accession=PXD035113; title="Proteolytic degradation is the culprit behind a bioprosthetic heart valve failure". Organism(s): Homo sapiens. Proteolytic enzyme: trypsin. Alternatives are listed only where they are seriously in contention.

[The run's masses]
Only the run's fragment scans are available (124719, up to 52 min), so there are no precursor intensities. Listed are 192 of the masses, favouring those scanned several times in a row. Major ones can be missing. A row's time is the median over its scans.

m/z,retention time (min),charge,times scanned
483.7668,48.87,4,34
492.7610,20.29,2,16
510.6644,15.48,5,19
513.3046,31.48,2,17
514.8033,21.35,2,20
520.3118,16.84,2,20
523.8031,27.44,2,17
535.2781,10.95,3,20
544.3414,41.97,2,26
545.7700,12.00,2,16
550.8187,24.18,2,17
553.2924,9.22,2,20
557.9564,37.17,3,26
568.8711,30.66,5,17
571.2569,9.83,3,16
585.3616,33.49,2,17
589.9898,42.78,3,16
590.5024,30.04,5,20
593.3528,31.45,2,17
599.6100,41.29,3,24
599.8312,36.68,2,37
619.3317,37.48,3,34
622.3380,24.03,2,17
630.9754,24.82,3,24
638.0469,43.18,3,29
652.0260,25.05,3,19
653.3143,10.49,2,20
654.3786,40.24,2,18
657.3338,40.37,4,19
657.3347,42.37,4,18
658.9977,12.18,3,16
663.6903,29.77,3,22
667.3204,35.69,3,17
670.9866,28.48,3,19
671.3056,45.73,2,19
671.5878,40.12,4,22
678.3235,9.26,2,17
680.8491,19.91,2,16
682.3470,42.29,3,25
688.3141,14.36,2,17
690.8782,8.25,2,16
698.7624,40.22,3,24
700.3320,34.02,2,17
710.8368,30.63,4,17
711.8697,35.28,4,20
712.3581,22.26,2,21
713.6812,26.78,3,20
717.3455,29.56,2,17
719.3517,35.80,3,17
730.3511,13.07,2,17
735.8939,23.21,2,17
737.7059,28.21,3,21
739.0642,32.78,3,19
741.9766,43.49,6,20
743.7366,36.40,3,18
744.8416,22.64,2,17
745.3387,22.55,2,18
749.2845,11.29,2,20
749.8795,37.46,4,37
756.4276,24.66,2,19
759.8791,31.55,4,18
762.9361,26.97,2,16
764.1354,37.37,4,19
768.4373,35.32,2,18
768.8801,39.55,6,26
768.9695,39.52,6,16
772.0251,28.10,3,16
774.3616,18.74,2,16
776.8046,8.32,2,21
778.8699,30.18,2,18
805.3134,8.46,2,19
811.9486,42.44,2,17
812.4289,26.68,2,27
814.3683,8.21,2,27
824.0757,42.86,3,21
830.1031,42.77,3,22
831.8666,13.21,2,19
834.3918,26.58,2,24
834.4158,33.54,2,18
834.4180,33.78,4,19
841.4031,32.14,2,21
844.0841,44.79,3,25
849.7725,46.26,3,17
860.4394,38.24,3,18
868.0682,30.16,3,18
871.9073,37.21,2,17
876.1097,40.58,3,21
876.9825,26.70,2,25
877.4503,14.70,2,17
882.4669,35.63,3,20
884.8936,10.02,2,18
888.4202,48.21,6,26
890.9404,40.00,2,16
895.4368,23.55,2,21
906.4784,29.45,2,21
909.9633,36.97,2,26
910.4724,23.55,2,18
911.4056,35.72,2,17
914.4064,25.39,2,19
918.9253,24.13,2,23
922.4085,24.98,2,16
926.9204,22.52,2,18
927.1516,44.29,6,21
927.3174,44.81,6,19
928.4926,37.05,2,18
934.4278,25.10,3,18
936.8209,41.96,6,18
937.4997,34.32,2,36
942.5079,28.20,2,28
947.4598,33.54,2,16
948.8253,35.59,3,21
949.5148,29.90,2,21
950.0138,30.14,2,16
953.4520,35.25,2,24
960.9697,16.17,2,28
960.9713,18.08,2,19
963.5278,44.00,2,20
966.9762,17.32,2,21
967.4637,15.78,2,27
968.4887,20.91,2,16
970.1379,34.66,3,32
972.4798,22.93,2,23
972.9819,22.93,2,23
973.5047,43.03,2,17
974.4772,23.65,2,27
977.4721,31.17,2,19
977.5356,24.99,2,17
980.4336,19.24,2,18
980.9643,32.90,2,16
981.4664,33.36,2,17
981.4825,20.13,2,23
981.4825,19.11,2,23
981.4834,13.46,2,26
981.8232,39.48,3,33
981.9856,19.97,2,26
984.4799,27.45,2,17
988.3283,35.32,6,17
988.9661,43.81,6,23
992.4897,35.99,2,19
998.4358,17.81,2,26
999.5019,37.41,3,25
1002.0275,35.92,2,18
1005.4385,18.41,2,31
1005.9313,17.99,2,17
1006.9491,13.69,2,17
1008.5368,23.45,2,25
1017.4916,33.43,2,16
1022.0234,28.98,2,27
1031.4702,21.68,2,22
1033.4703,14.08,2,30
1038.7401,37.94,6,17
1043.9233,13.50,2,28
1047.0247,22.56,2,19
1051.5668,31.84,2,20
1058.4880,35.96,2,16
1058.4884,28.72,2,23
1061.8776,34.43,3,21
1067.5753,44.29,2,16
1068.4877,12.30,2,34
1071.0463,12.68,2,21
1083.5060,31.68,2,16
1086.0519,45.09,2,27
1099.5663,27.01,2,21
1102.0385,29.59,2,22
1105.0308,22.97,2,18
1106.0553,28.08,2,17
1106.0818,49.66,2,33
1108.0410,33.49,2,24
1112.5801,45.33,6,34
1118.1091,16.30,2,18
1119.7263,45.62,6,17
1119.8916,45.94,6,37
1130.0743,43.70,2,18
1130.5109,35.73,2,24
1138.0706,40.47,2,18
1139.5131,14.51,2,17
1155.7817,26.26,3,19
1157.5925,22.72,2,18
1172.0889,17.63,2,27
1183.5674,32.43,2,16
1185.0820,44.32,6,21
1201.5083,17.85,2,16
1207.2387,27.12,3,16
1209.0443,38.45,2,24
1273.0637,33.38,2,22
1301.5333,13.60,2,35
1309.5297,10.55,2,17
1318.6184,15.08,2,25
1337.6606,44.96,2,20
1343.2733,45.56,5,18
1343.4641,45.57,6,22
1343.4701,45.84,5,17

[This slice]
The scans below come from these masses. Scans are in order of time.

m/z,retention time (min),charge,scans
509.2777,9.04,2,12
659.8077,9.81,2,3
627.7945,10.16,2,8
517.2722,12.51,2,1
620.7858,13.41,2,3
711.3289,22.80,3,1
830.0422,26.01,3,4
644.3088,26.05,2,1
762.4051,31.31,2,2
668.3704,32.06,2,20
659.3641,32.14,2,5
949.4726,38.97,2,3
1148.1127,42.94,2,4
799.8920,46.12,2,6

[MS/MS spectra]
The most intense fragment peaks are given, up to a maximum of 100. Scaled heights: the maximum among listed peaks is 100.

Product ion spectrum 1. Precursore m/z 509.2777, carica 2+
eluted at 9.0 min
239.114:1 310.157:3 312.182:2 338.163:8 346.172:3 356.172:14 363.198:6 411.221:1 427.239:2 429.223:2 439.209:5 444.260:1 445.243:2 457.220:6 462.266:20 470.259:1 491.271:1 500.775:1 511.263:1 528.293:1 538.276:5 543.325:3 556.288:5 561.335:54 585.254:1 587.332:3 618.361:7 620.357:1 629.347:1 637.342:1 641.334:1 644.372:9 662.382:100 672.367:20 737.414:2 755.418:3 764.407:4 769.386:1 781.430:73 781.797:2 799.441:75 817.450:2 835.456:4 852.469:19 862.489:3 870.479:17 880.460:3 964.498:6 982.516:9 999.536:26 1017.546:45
Best candidate: FAHTVVTSR 0.99
Assignments:
- 363.198: y3+
- 462.266: y4+
- 561.335: y5+
- 662.382: y6+
- 799.441: y7+
- 870.479: y8+
- 356.172: b3+
- 457.220: b4+
- 556.288: b5+
- 346.172: y3-NH3+
- 444.260: y4-H2O+
- 445.243: y4-NH3+
- 543.325: y5-H2O+
- 644.372: y6-H2O+
- 781.430: y7-H2O+
- 852.469: y8-H2O+
- 338.163: b3-H2O+
- 439.209: b4-H2O+
- 538.276: b5-H2O+
- 637.342: b6-H2O+
- 429.223: a4+
- 528.293: a5+
- 1017.546: parent+
- 239.114: int HT

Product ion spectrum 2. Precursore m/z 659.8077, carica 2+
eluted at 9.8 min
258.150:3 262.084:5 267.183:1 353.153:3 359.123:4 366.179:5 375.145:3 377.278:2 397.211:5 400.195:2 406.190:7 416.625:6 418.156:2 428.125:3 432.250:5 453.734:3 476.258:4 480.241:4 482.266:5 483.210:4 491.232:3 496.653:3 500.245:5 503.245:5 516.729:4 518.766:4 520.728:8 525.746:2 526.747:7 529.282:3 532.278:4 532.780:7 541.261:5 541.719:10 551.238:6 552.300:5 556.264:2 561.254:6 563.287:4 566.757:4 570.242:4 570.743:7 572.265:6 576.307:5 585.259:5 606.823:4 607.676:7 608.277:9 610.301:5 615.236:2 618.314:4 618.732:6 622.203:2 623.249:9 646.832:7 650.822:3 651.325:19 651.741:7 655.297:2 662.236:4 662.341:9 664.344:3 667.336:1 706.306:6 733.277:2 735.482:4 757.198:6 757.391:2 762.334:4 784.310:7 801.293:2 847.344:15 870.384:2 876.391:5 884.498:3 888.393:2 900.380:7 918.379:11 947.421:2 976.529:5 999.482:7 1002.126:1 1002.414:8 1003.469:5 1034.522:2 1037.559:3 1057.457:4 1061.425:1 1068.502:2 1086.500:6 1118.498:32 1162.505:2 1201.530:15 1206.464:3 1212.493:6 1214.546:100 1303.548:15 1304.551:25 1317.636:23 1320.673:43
Best candidate: VTTVASHTSDSDV 0.99
Assignments:
- 623.249: y6+
- 847.344: y8+
- 918.379: y9+
- 1118.498: y11+
- 999.482: b10+
- 500.245: b10++
- 1086.500: b11+
- 1201.530: b12+
- 900.380: y9-H2O+
- 491.232: b10-H2O++
- 1068.502: b11-H2O+

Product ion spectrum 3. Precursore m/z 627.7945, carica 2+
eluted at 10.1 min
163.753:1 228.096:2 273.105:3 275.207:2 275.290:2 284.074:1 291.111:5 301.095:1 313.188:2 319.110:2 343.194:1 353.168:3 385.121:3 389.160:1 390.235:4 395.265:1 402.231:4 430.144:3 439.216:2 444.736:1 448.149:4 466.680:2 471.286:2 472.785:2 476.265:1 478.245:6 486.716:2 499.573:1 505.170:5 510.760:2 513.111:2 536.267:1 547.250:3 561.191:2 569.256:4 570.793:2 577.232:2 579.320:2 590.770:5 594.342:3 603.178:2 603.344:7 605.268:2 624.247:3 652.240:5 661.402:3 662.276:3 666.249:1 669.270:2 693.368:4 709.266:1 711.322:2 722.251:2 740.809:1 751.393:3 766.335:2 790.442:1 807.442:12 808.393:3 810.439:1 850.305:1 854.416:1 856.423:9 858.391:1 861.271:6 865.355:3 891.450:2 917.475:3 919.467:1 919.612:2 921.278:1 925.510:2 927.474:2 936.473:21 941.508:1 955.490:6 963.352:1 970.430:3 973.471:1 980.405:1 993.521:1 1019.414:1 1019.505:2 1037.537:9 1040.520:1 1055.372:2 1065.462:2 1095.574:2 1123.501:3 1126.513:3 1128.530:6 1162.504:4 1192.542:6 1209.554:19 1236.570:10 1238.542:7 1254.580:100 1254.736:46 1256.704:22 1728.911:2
Best candidate: (+57.02)-C(+57.02)TEGFNVDKK 0.90
Assignments:
- 275.207: y2+
- 390.235: y3+
- 603.344: y5+
- 807.442: y7+
- 936.473: y8+
- 1037.537: y9+
- 319.110: b2+
- 448.149: b3+
- 505.170: b4+
- 652.240: b5+
- 865.355: b7+
- 471.286: y4-H2O+
- 919.467: y8-NH3+
- 1019.505: y9-H2O+
- 510.760: y9-NH3++
- 301.095: b2-H2O+
- 430.144: b3-H2O+
- 963.352: b8-NH3+
- 291.111: a2+
- 624.247: a5+
- 1254.580: parent+

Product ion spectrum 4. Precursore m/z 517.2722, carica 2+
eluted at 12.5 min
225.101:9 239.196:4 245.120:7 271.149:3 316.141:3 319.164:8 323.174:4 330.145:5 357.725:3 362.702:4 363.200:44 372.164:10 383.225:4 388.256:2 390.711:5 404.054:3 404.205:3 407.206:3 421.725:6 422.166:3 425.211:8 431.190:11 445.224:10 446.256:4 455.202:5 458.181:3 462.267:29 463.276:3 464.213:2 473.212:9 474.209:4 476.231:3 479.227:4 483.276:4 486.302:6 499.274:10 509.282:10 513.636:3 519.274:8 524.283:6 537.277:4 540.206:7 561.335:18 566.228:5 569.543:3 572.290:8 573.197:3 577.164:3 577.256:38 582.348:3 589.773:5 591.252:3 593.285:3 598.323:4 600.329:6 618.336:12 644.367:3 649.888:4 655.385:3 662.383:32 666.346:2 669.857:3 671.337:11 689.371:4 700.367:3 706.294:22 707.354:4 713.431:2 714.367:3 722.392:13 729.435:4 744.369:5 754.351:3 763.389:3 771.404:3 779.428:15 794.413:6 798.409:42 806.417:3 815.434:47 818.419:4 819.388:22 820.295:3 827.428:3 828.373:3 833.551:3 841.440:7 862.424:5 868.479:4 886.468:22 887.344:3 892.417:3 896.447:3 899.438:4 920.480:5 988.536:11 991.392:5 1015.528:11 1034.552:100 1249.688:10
Against scan 1, this peptide measures about 15.99 Da heavier. The peaks in common include scan 1's y3+, y4+, y5+ and y6+. Shifted by that mass: scan 1's b3+ to 372.164, b4+ to 473.212, b5+ to 572.290, y7+ to 815.434, y8+ to 886.468.
Best candidate: FAH(+15.99)TVVTSR 0.90
Assignments:
- 363.200: y3+
- 462.267: y4+
- 561.335: y5+
- 662.383: y6+
- 815.434: y7+
- 886.468: y8+
- 372.164: b3+
- 473.212: b4+
- 572.290: b5+
- 245.120: y2-NH3+
- 644.367: y6-H2O+
- 798.409: y7-NH3+
- 868.479: y8-H2O+
- 455.202: b4-H2O+
- 425.211: int AH(+15.99)TV

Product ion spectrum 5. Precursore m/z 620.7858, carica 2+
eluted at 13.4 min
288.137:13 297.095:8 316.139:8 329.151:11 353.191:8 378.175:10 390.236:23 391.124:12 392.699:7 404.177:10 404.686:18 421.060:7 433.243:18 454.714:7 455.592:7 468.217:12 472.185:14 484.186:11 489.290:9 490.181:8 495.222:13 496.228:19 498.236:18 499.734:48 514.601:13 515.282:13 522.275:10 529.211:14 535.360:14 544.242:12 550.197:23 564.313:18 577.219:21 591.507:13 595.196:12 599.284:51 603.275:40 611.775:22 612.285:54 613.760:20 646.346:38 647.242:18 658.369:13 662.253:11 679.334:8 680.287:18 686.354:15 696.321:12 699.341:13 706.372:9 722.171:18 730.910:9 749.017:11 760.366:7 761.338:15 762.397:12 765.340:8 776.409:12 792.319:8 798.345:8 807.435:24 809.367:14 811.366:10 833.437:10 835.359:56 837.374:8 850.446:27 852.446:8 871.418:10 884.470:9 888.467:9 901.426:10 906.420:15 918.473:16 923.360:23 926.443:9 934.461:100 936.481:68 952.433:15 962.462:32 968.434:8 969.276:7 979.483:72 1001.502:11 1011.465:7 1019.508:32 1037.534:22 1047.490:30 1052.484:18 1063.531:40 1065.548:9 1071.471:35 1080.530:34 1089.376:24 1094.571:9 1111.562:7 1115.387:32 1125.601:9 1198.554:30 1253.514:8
Best candidate: C(+57.02)TEGFNVDK(+43.01)K 0.70; else C(+57.02)TEGFNVDKK(+43.01) 0.20
The peaks do not settle the modification site.
Assignments (first sequence):
- 433.243: y3+
- 646.346: y5+
- 850.446: y7+
- 979.483: y8+
- 1080.530: y9+
- 391.124: b3+
- 923.360: b8+
- 515.282: y4-NH3+
- 776.409: y6-NH3+
- 962.462: y8-NH3+
- 577.219: b5-H2O+
- 611.775: parent-H2O++

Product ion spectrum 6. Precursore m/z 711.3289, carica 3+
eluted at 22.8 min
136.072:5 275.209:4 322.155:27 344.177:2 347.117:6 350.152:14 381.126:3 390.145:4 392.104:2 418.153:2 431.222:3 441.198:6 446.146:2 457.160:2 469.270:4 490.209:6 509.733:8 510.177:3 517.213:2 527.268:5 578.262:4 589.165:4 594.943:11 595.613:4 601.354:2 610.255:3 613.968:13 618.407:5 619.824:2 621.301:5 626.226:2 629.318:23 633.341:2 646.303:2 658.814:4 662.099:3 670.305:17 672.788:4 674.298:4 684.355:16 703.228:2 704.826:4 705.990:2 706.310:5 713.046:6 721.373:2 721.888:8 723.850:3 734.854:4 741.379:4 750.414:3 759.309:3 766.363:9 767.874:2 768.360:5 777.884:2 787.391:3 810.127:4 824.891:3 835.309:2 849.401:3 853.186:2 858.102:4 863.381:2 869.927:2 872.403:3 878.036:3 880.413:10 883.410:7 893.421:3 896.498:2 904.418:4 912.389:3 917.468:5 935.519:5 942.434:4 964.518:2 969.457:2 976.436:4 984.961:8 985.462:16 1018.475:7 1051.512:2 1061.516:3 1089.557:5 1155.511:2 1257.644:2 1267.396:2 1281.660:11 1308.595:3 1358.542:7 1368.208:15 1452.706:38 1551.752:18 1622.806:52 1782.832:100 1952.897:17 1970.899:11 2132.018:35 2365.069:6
Best candidate: YWC(+57.02)AVLGQHHNYQNWR 0.99
Assignments:
- 766.363: y5+
- 880.413: y6+
- 670.305: y10++
- 1452.706: y11+
- 1551.752: y12+
- 1622.806: y13+
- 1782.832: y14+
- 984.961: y15++
- 350.152: b2+
- 510.177: b3+
- 344.177: y2-NH3+
- 863.381: y6-NH3+
- 767.874: y12-NH3++
- 883.410: y14-NH3++
- 976.436: y15-NH3++
- 322.155: a2+
- 347.117: int WC(+57.02)
- 418.153: int WC(+57.02)A
- 985.462: y15++ iso1

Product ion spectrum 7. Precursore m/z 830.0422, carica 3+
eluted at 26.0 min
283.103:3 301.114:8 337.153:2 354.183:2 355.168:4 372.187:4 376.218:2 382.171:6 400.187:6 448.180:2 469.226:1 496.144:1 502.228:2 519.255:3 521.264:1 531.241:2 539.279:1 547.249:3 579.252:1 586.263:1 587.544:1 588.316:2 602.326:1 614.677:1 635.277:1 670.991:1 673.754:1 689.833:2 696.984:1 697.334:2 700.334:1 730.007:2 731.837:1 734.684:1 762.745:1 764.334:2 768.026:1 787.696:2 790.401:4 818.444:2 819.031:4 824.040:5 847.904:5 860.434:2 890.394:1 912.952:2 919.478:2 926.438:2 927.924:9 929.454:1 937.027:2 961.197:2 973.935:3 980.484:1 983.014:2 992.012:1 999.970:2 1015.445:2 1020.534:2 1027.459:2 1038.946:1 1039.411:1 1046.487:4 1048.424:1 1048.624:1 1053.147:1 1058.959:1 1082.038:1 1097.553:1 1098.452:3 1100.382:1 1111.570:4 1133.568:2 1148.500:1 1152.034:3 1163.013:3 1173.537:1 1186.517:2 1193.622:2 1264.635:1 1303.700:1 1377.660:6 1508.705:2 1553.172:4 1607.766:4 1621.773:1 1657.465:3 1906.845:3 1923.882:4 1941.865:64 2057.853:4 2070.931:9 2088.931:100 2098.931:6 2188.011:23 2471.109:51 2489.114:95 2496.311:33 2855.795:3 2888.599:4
Best candidate: EGNVFSC(+57.02)SVMHEALHNHYTQK 0.99
Assignments:
- 376.218: y3+
- 539.279: y4+
- 1111.570: y9+
- 1377.660: y11+
- 1508.705: y12+
- 1607.766: y13+
- 847.904: y14++
- 927.924: y15++
- 1941.865: y16+
- 2088.931: y17+
- 2188.011: y18+
- 730.007: y18+++
- 301.114: b3+
- 400.187: b4+
- 547.249: b5+
- 521.264: y4-H2O+
- 2070.931: y17-H2O+
- 283.103: b3-H2O+
- 382.171: b4-H2O+
- 372.187: a4+
- 519.255: a5+
- 824.040: parent-H2O+++

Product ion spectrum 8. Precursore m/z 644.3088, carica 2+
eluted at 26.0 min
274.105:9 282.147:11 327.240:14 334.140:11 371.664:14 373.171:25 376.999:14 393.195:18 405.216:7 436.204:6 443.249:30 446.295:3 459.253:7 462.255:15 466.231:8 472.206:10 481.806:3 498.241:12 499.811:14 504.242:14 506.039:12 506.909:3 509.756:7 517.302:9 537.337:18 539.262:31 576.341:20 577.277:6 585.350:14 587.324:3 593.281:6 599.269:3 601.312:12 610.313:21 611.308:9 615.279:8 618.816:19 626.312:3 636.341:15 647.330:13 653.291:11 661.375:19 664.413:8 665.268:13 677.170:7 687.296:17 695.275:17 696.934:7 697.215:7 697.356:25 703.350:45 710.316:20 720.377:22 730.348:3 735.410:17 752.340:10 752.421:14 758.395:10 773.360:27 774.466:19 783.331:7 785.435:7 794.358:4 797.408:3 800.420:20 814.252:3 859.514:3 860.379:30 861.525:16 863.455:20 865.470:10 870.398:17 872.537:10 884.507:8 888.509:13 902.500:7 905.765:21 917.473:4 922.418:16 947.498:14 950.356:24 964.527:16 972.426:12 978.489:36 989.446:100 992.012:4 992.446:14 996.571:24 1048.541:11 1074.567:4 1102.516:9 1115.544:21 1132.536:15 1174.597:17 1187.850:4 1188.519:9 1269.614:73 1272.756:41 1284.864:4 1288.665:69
Best candidate: NALESYAFNMK 0.99
Assignments:
- 539.262: y4+
- 773.360: y6+
- 989.446: y8+
- 1102.516: y9+
- 593.281: y5-NH3+
- 282.147: b3-NH3+
- 992.446: b9-H2O+

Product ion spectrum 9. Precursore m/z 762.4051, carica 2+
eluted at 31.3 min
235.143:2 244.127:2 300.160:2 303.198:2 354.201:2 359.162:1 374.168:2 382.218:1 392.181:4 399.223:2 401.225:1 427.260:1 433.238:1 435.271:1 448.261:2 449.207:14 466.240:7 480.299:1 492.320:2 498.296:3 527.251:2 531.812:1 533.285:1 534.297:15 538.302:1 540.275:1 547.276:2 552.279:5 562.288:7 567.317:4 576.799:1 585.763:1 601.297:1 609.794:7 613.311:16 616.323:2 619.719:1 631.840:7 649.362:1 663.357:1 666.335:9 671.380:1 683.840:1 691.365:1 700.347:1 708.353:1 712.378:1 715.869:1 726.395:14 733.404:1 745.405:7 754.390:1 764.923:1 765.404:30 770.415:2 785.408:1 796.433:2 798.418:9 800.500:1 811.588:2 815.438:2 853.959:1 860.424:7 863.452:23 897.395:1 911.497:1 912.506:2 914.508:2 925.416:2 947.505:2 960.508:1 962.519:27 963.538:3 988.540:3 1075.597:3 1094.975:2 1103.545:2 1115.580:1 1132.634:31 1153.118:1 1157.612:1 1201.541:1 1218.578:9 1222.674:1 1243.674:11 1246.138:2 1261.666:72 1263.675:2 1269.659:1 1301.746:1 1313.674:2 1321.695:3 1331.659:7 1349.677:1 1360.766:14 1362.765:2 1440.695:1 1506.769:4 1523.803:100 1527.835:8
Best candidate: YVEGIVHLFYQR 0.99
Assignments:
- 466.240: y3+
- 613.311: y4+
- 726.395: y5+
- 863.452: y6+
- 962.519: y7+
- 1075.597: y8+
- 538.302: y8++
- 1132.634: y9+
- 1261.666: y10+
- 392.181: b3+
- 449.207: b4+
- 562.288: b5+
- 798.418: b7+
- 911.497: b8+
- 1349.677: b11+
- 1115.580: y9-NH3+
- 1243.674: y10-H2O+
- 374.168: b3-H2O+
- 1331.659: b11-H2O+
- 666.335: b11-H2O++
- 235.143: a2+
- 770.415: a7+
- 1321.695: a11+
- 1523.803: parent+
- 399.223: int VEGI
- 552.279: int LFYQ

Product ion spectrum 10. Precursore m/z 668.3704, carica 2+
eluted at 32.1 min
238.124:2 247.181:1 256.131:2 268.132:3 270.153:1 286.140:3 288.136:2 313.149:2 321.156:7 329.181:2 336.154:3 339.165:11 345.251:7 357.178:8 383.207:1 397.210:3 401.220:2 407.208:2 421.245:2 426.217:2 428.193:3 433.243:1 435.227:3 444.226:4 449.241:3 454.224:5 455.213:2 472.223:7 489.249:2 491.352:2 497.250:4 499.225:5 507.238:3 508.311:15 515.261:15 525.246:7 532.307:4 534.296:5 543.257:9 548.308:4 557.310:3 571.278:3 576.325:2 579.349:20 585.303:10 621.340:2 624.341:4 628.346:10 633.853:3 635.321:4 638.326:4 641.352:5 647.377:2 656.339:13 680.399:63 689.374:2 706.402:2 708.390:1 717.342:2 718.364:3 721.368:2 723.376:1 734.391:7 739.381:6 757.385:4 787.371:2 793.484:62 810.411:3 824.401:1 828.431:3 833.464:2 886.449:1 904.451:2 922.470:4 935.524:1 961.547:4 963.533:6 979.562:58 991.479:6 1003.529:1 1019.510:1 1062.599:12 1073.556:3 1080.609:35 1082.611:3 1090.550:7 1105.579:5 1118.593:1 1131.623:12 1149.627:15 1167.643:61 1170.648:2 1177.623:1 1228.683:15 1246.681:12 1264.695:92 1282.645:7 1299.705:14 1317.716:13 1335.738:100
Best candidate: APSTWLTAYVVK 0.99
Assignments:
- 345.251: y3+
- 508.311: y4+
- 579.349: y5+
- 680.399: y6+
- 793.484: y7+
- 979.562: y8+
- 1080.609: y9+
- 1167.643: y10+
- 1264.695: y11+
- 256.131: b3+
- 357.178: b4+
- 543.257: b5+
- 656.339: b6+
- 757.385: b7+
- 828.431: b8+
- 991.479: b9+
- 1090.550: b10+
- 961.547: y8-H2O+
- 1062.599: y9-H2O+
- 1149.627: y10-H2O+
- 1246.681: y11-H2O+
- 624.341: y11-NH3++
- 339.165: b4-H2O+
- 525.246: b5-H2O+
- 638.326: b6-H2O+
- 739.381: b7-H2O+
- 810.411: b8-H2O+
- 329.181: a4+
- 515.261: a5+
- 628.346: a6+
- 1335.738: parent+
- 268.132: int PST-H2O
- 286.140: int PST
- 288.136: int TW
- 336.154: int TAY
- 383.207: int TWL-H2O
- 401.220: int TWL
- 433.243: int AYVV
- 435.227: int TAYV
- 449.241: int LTAY
- 472.223: int PSTW
- 585.303: int PSTWL

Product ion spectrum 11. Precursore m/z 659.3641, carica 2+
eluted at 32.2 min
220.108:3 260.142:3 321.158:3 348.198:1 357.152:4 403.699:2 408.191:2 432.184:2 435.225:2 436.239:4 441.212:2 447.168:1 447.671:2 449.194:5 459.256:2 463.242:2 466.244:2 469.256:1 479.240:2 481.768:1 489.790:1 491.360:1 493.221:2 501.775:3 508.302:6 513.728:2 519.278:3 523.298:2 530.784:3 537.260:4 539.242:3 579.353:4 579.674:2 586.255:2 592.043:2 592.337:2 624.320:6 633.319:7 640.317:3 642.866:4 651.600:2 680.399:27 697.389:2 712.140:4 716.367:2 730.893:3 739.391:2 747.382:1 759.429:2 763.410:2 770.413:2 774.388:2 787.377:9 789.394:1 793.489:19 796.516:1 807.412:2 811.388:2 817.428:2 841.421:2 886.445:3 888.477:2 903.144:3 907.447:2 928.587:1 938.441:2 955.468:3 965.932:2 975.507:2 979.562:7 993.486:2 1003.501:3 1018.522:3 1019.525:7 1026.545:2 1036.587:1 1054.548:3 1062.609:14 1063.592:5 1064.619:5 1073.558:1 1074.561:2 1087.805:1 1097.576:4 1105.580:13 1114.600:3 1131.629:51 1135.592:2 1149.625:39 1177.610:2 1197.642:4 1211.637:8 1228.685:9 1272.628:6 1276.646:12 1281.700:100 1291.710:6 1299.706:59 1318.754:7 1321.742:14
Relative to scan 10, the neutral mass is about 18.01 Da lighter. Recurring here: that scan's y5+, y6+, y7+ and y8+. Moved by the same mass: scan 10's y9+ to 1062.609, y10+ to 1149.625.
Best candidate: APST(-18.01)WLTAYVVK 0.75; else APS(-18.01)TWLTAYVVK 0.15
The peaks do not settle the modification site.
Assignments (first sequence):
- 579.353: y5+
- 680.399: y6+
- 793.489: y7+
- 979.562: y8+
- 1062.609: y9+
- 1149.625: y10+
- 739.391: b7+
- 481.768: y8-NH3++
- 523.298: y9-NH3++
- 1131.629: y10-H2O+
- 1228.685: y11-H2O+
- 321.158: b4-H2O+
- 955.468: b9-H2O+
- 1054.548: b10-H2O+
- 435.225: int TAYV

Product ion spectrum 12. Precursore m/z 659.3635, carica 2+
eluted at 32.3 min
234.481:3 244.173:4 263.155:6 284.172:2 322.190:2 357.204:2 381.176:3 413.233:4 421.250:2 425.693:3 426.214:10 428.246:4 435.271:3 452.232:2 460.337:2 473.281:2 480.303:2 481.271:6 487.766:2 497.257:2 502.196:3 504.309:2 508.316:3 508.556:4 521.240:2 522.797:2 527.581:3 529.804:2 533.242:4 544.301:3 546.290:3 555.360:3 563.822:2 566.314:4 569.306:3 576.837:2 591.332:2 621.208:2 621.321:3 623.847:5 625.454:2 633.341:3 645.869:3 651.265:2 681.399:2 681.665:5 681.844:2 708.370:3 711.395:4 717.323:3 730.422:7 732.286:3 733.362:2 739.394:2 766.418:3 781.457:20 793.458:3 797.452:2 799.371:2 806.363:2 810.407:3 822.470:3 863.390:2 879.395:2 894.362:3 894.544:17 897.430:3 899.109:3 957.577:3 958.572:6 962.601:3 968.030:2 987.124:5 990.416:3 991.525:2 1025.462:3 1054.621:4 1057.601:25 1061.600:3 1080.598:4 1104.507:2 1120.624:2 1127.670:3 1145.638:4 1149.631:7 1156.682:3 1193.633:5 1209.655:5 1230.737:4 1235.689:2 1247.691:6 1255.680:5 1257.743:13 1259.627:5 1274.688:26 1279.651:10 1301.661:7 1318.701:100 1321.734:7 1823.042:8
Best candidate: no peptide assigned

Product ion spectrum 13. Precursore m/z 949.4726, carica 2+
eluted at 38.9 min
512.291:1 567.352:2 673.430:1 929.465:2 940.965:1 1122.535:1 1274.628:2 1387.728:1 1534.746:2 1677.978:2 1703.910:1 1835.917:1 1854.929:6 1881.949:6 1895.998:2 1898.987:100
Best candidate: unidentified

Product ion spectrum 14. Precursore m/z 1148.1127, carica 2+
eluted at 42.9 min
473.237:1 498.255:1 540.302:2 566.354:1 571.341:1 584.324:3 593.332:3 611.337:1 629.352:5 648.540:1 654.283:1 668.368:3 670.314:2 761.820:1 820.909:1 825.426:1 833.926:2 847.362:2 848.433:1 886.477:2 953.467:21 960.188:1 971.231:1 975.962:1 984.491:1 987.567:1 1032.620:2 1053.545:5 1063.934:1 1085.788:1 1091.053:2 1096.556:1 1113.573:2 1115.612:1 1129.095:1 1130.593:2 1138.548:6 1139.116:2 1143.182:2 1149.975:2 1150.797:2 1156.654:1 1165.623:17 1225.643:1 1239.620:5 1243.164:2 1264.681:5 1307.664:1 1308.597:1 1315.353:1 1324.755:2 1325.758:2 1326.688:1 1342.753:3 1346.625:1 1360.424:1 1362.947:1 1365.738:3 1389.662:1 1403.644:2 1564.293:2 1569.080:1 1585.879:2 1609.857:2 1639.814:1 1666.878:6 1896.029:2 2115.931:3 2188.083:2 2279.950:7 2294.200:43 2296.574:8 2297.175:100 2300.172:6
Best candidate: EILTTAGPFTVLVPSVSSFSSR 0.90
Assignments:
- 670.314: y6+
- 953.467: y9+
- 1165.623: y11+
- 1264.681: y12+
- 1365.738: y13+
- 1609.857: y15+
- 1666.878: y16+
- 629.352: b6+
- 1130.593: b11+
- 1342.753: b13+
- 825.426: y16-NH3++
- 540.302: b5-H2O+
- 611.337: b6-H2O+
- 668.368: b7-H2O+
- 1324.755: b13-H2O+
- 1139.116: parent-H2O++
- 1325.758: b13-H2O+ iso1

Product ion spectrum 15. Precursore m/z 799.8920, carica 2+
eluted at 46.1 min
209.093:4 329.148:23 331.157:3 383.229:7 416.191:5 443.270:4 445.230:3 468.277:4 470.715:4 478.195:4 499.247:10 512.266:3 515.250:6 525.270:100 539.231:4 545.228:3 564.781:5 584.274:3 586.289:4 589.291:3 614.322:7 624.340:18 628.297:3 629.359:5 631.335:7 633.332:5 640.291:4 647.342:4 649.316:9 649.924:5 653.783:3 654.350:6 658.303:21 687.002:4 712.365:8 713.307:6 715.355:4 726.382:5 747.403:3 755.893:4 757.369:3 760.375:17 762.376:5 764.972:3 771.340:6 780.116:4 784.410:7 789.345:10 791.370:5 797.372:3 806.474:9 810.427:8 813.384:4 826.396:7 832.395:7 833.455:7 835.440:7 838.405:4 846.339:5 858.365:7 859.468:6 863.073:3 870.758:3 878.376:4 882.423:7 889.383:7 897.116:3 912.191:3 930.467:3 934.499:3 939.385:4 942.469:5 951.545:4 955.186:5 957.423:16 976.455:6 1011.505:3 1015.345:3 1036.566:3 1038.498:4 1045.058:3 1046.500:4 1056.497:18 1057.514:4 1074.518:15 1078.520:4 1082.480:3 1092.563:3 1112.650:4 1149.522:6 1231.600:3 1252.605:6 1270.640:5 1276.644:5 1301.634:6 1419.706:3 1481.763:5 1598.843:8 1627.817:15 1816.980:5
Best candidate: GSAEAELMSVVPVFY 0.90
Assignments:
- 329.148: y2+
- 525.270: y4+
- 624.340: y5+
- 810.427: y7+
- 545.228: b6+
- 658.303: b7+
- 789.345: b8+
- 1074.518: b11+
- 1270.640: b13+
- 1036.566: y9-H2O+
- 640.291: b7-H2O+
- 771.340: b8-H2O+
- 858.365: b9-H2O+
- 957.423: b10-H2O+
- 1056.497: b11-H2O+
- 1252.605: b13-H2O+
- 791.370: parent-NH3++
- 383.229: int SVVP

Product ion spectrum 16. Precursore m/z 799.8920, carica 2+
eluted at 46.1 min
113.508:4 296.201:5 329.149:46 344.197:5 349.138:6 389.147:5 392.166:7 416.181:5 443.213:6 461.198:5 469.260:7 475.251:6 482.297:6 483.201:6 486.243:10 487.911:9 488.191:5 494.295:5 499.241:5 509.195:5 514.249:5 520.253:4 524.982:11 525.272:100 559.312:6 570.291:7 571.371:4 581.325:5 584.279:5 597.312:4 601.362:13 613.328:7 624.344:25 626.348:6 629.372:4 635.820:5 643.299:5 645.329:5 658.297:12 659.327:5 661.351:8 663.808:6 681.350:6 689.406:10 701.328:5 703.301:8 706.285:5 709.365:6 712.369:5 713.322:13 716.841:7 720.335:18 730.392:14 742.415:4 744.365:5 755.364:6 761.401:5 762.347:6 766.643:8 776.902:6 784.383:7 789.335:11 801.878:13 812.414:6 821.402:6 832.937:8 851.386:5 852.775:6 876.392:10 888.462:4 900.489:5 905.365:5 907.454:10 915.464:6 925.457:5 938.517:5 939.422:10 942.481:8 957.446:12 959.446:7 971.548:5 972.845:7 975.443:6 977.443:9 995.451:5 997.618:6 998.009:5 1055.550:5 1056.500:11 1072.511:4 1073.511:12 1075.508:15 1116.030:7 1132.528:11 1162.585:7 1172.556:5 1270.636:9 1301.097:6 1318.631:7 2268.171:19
Same precursor as scan 15 and at about the same time. Shared peaks include scan 15's b7+, b8+, b13+, y2+, y4+ and y5+.
Best candidate: GSAEAELMSVVPVFY 0.99
Assignments:
- 329.149: y2+
- 525.272: y4+
- 624.344: y5+
- 416.181: b5+
- 658.297: b7+
- 789.335: b8+
- 876.392: b9+
- 975.443: b10+
- 1270.636: b13+
- 957.446: b10-H2O+
- 1056.500: b11-H2O+
- 344.197: int PVF
- 443.213: int EAEL

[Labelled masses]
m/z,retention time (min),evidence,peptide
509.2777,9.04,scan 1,FAHTVVTSR
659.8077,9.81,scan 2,VTTVASHTSDSDV
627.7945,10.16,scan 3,(+57.02)-C(+57.02)TEGFNVDKK
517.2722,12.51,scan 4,FAH(+15.99)TVVTSR
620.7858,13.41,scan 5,C(+57.02)TEGFNVDK(+43.01)K (site uncertain)
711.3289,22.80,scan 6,YWC(+57.02)AVLGQHHNYQNWR
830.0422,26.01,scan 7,EGNVFSC(+57.02)SVMHEALHNHYTQK
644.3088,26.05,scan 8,NALESYAFNMK
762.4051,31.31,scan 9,YVEGIVHLFYQR
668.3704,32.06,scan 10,APSTWLTAYVVK
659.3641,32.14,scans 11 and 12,APST(-18.01)WLTAYVVK (site uncertain)
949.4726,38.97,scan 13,unknown
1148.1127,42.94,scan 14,EILTTAGPFTVLVPSVSSFSSR
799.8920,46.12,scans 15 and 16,GSAEAELMSVVPVFY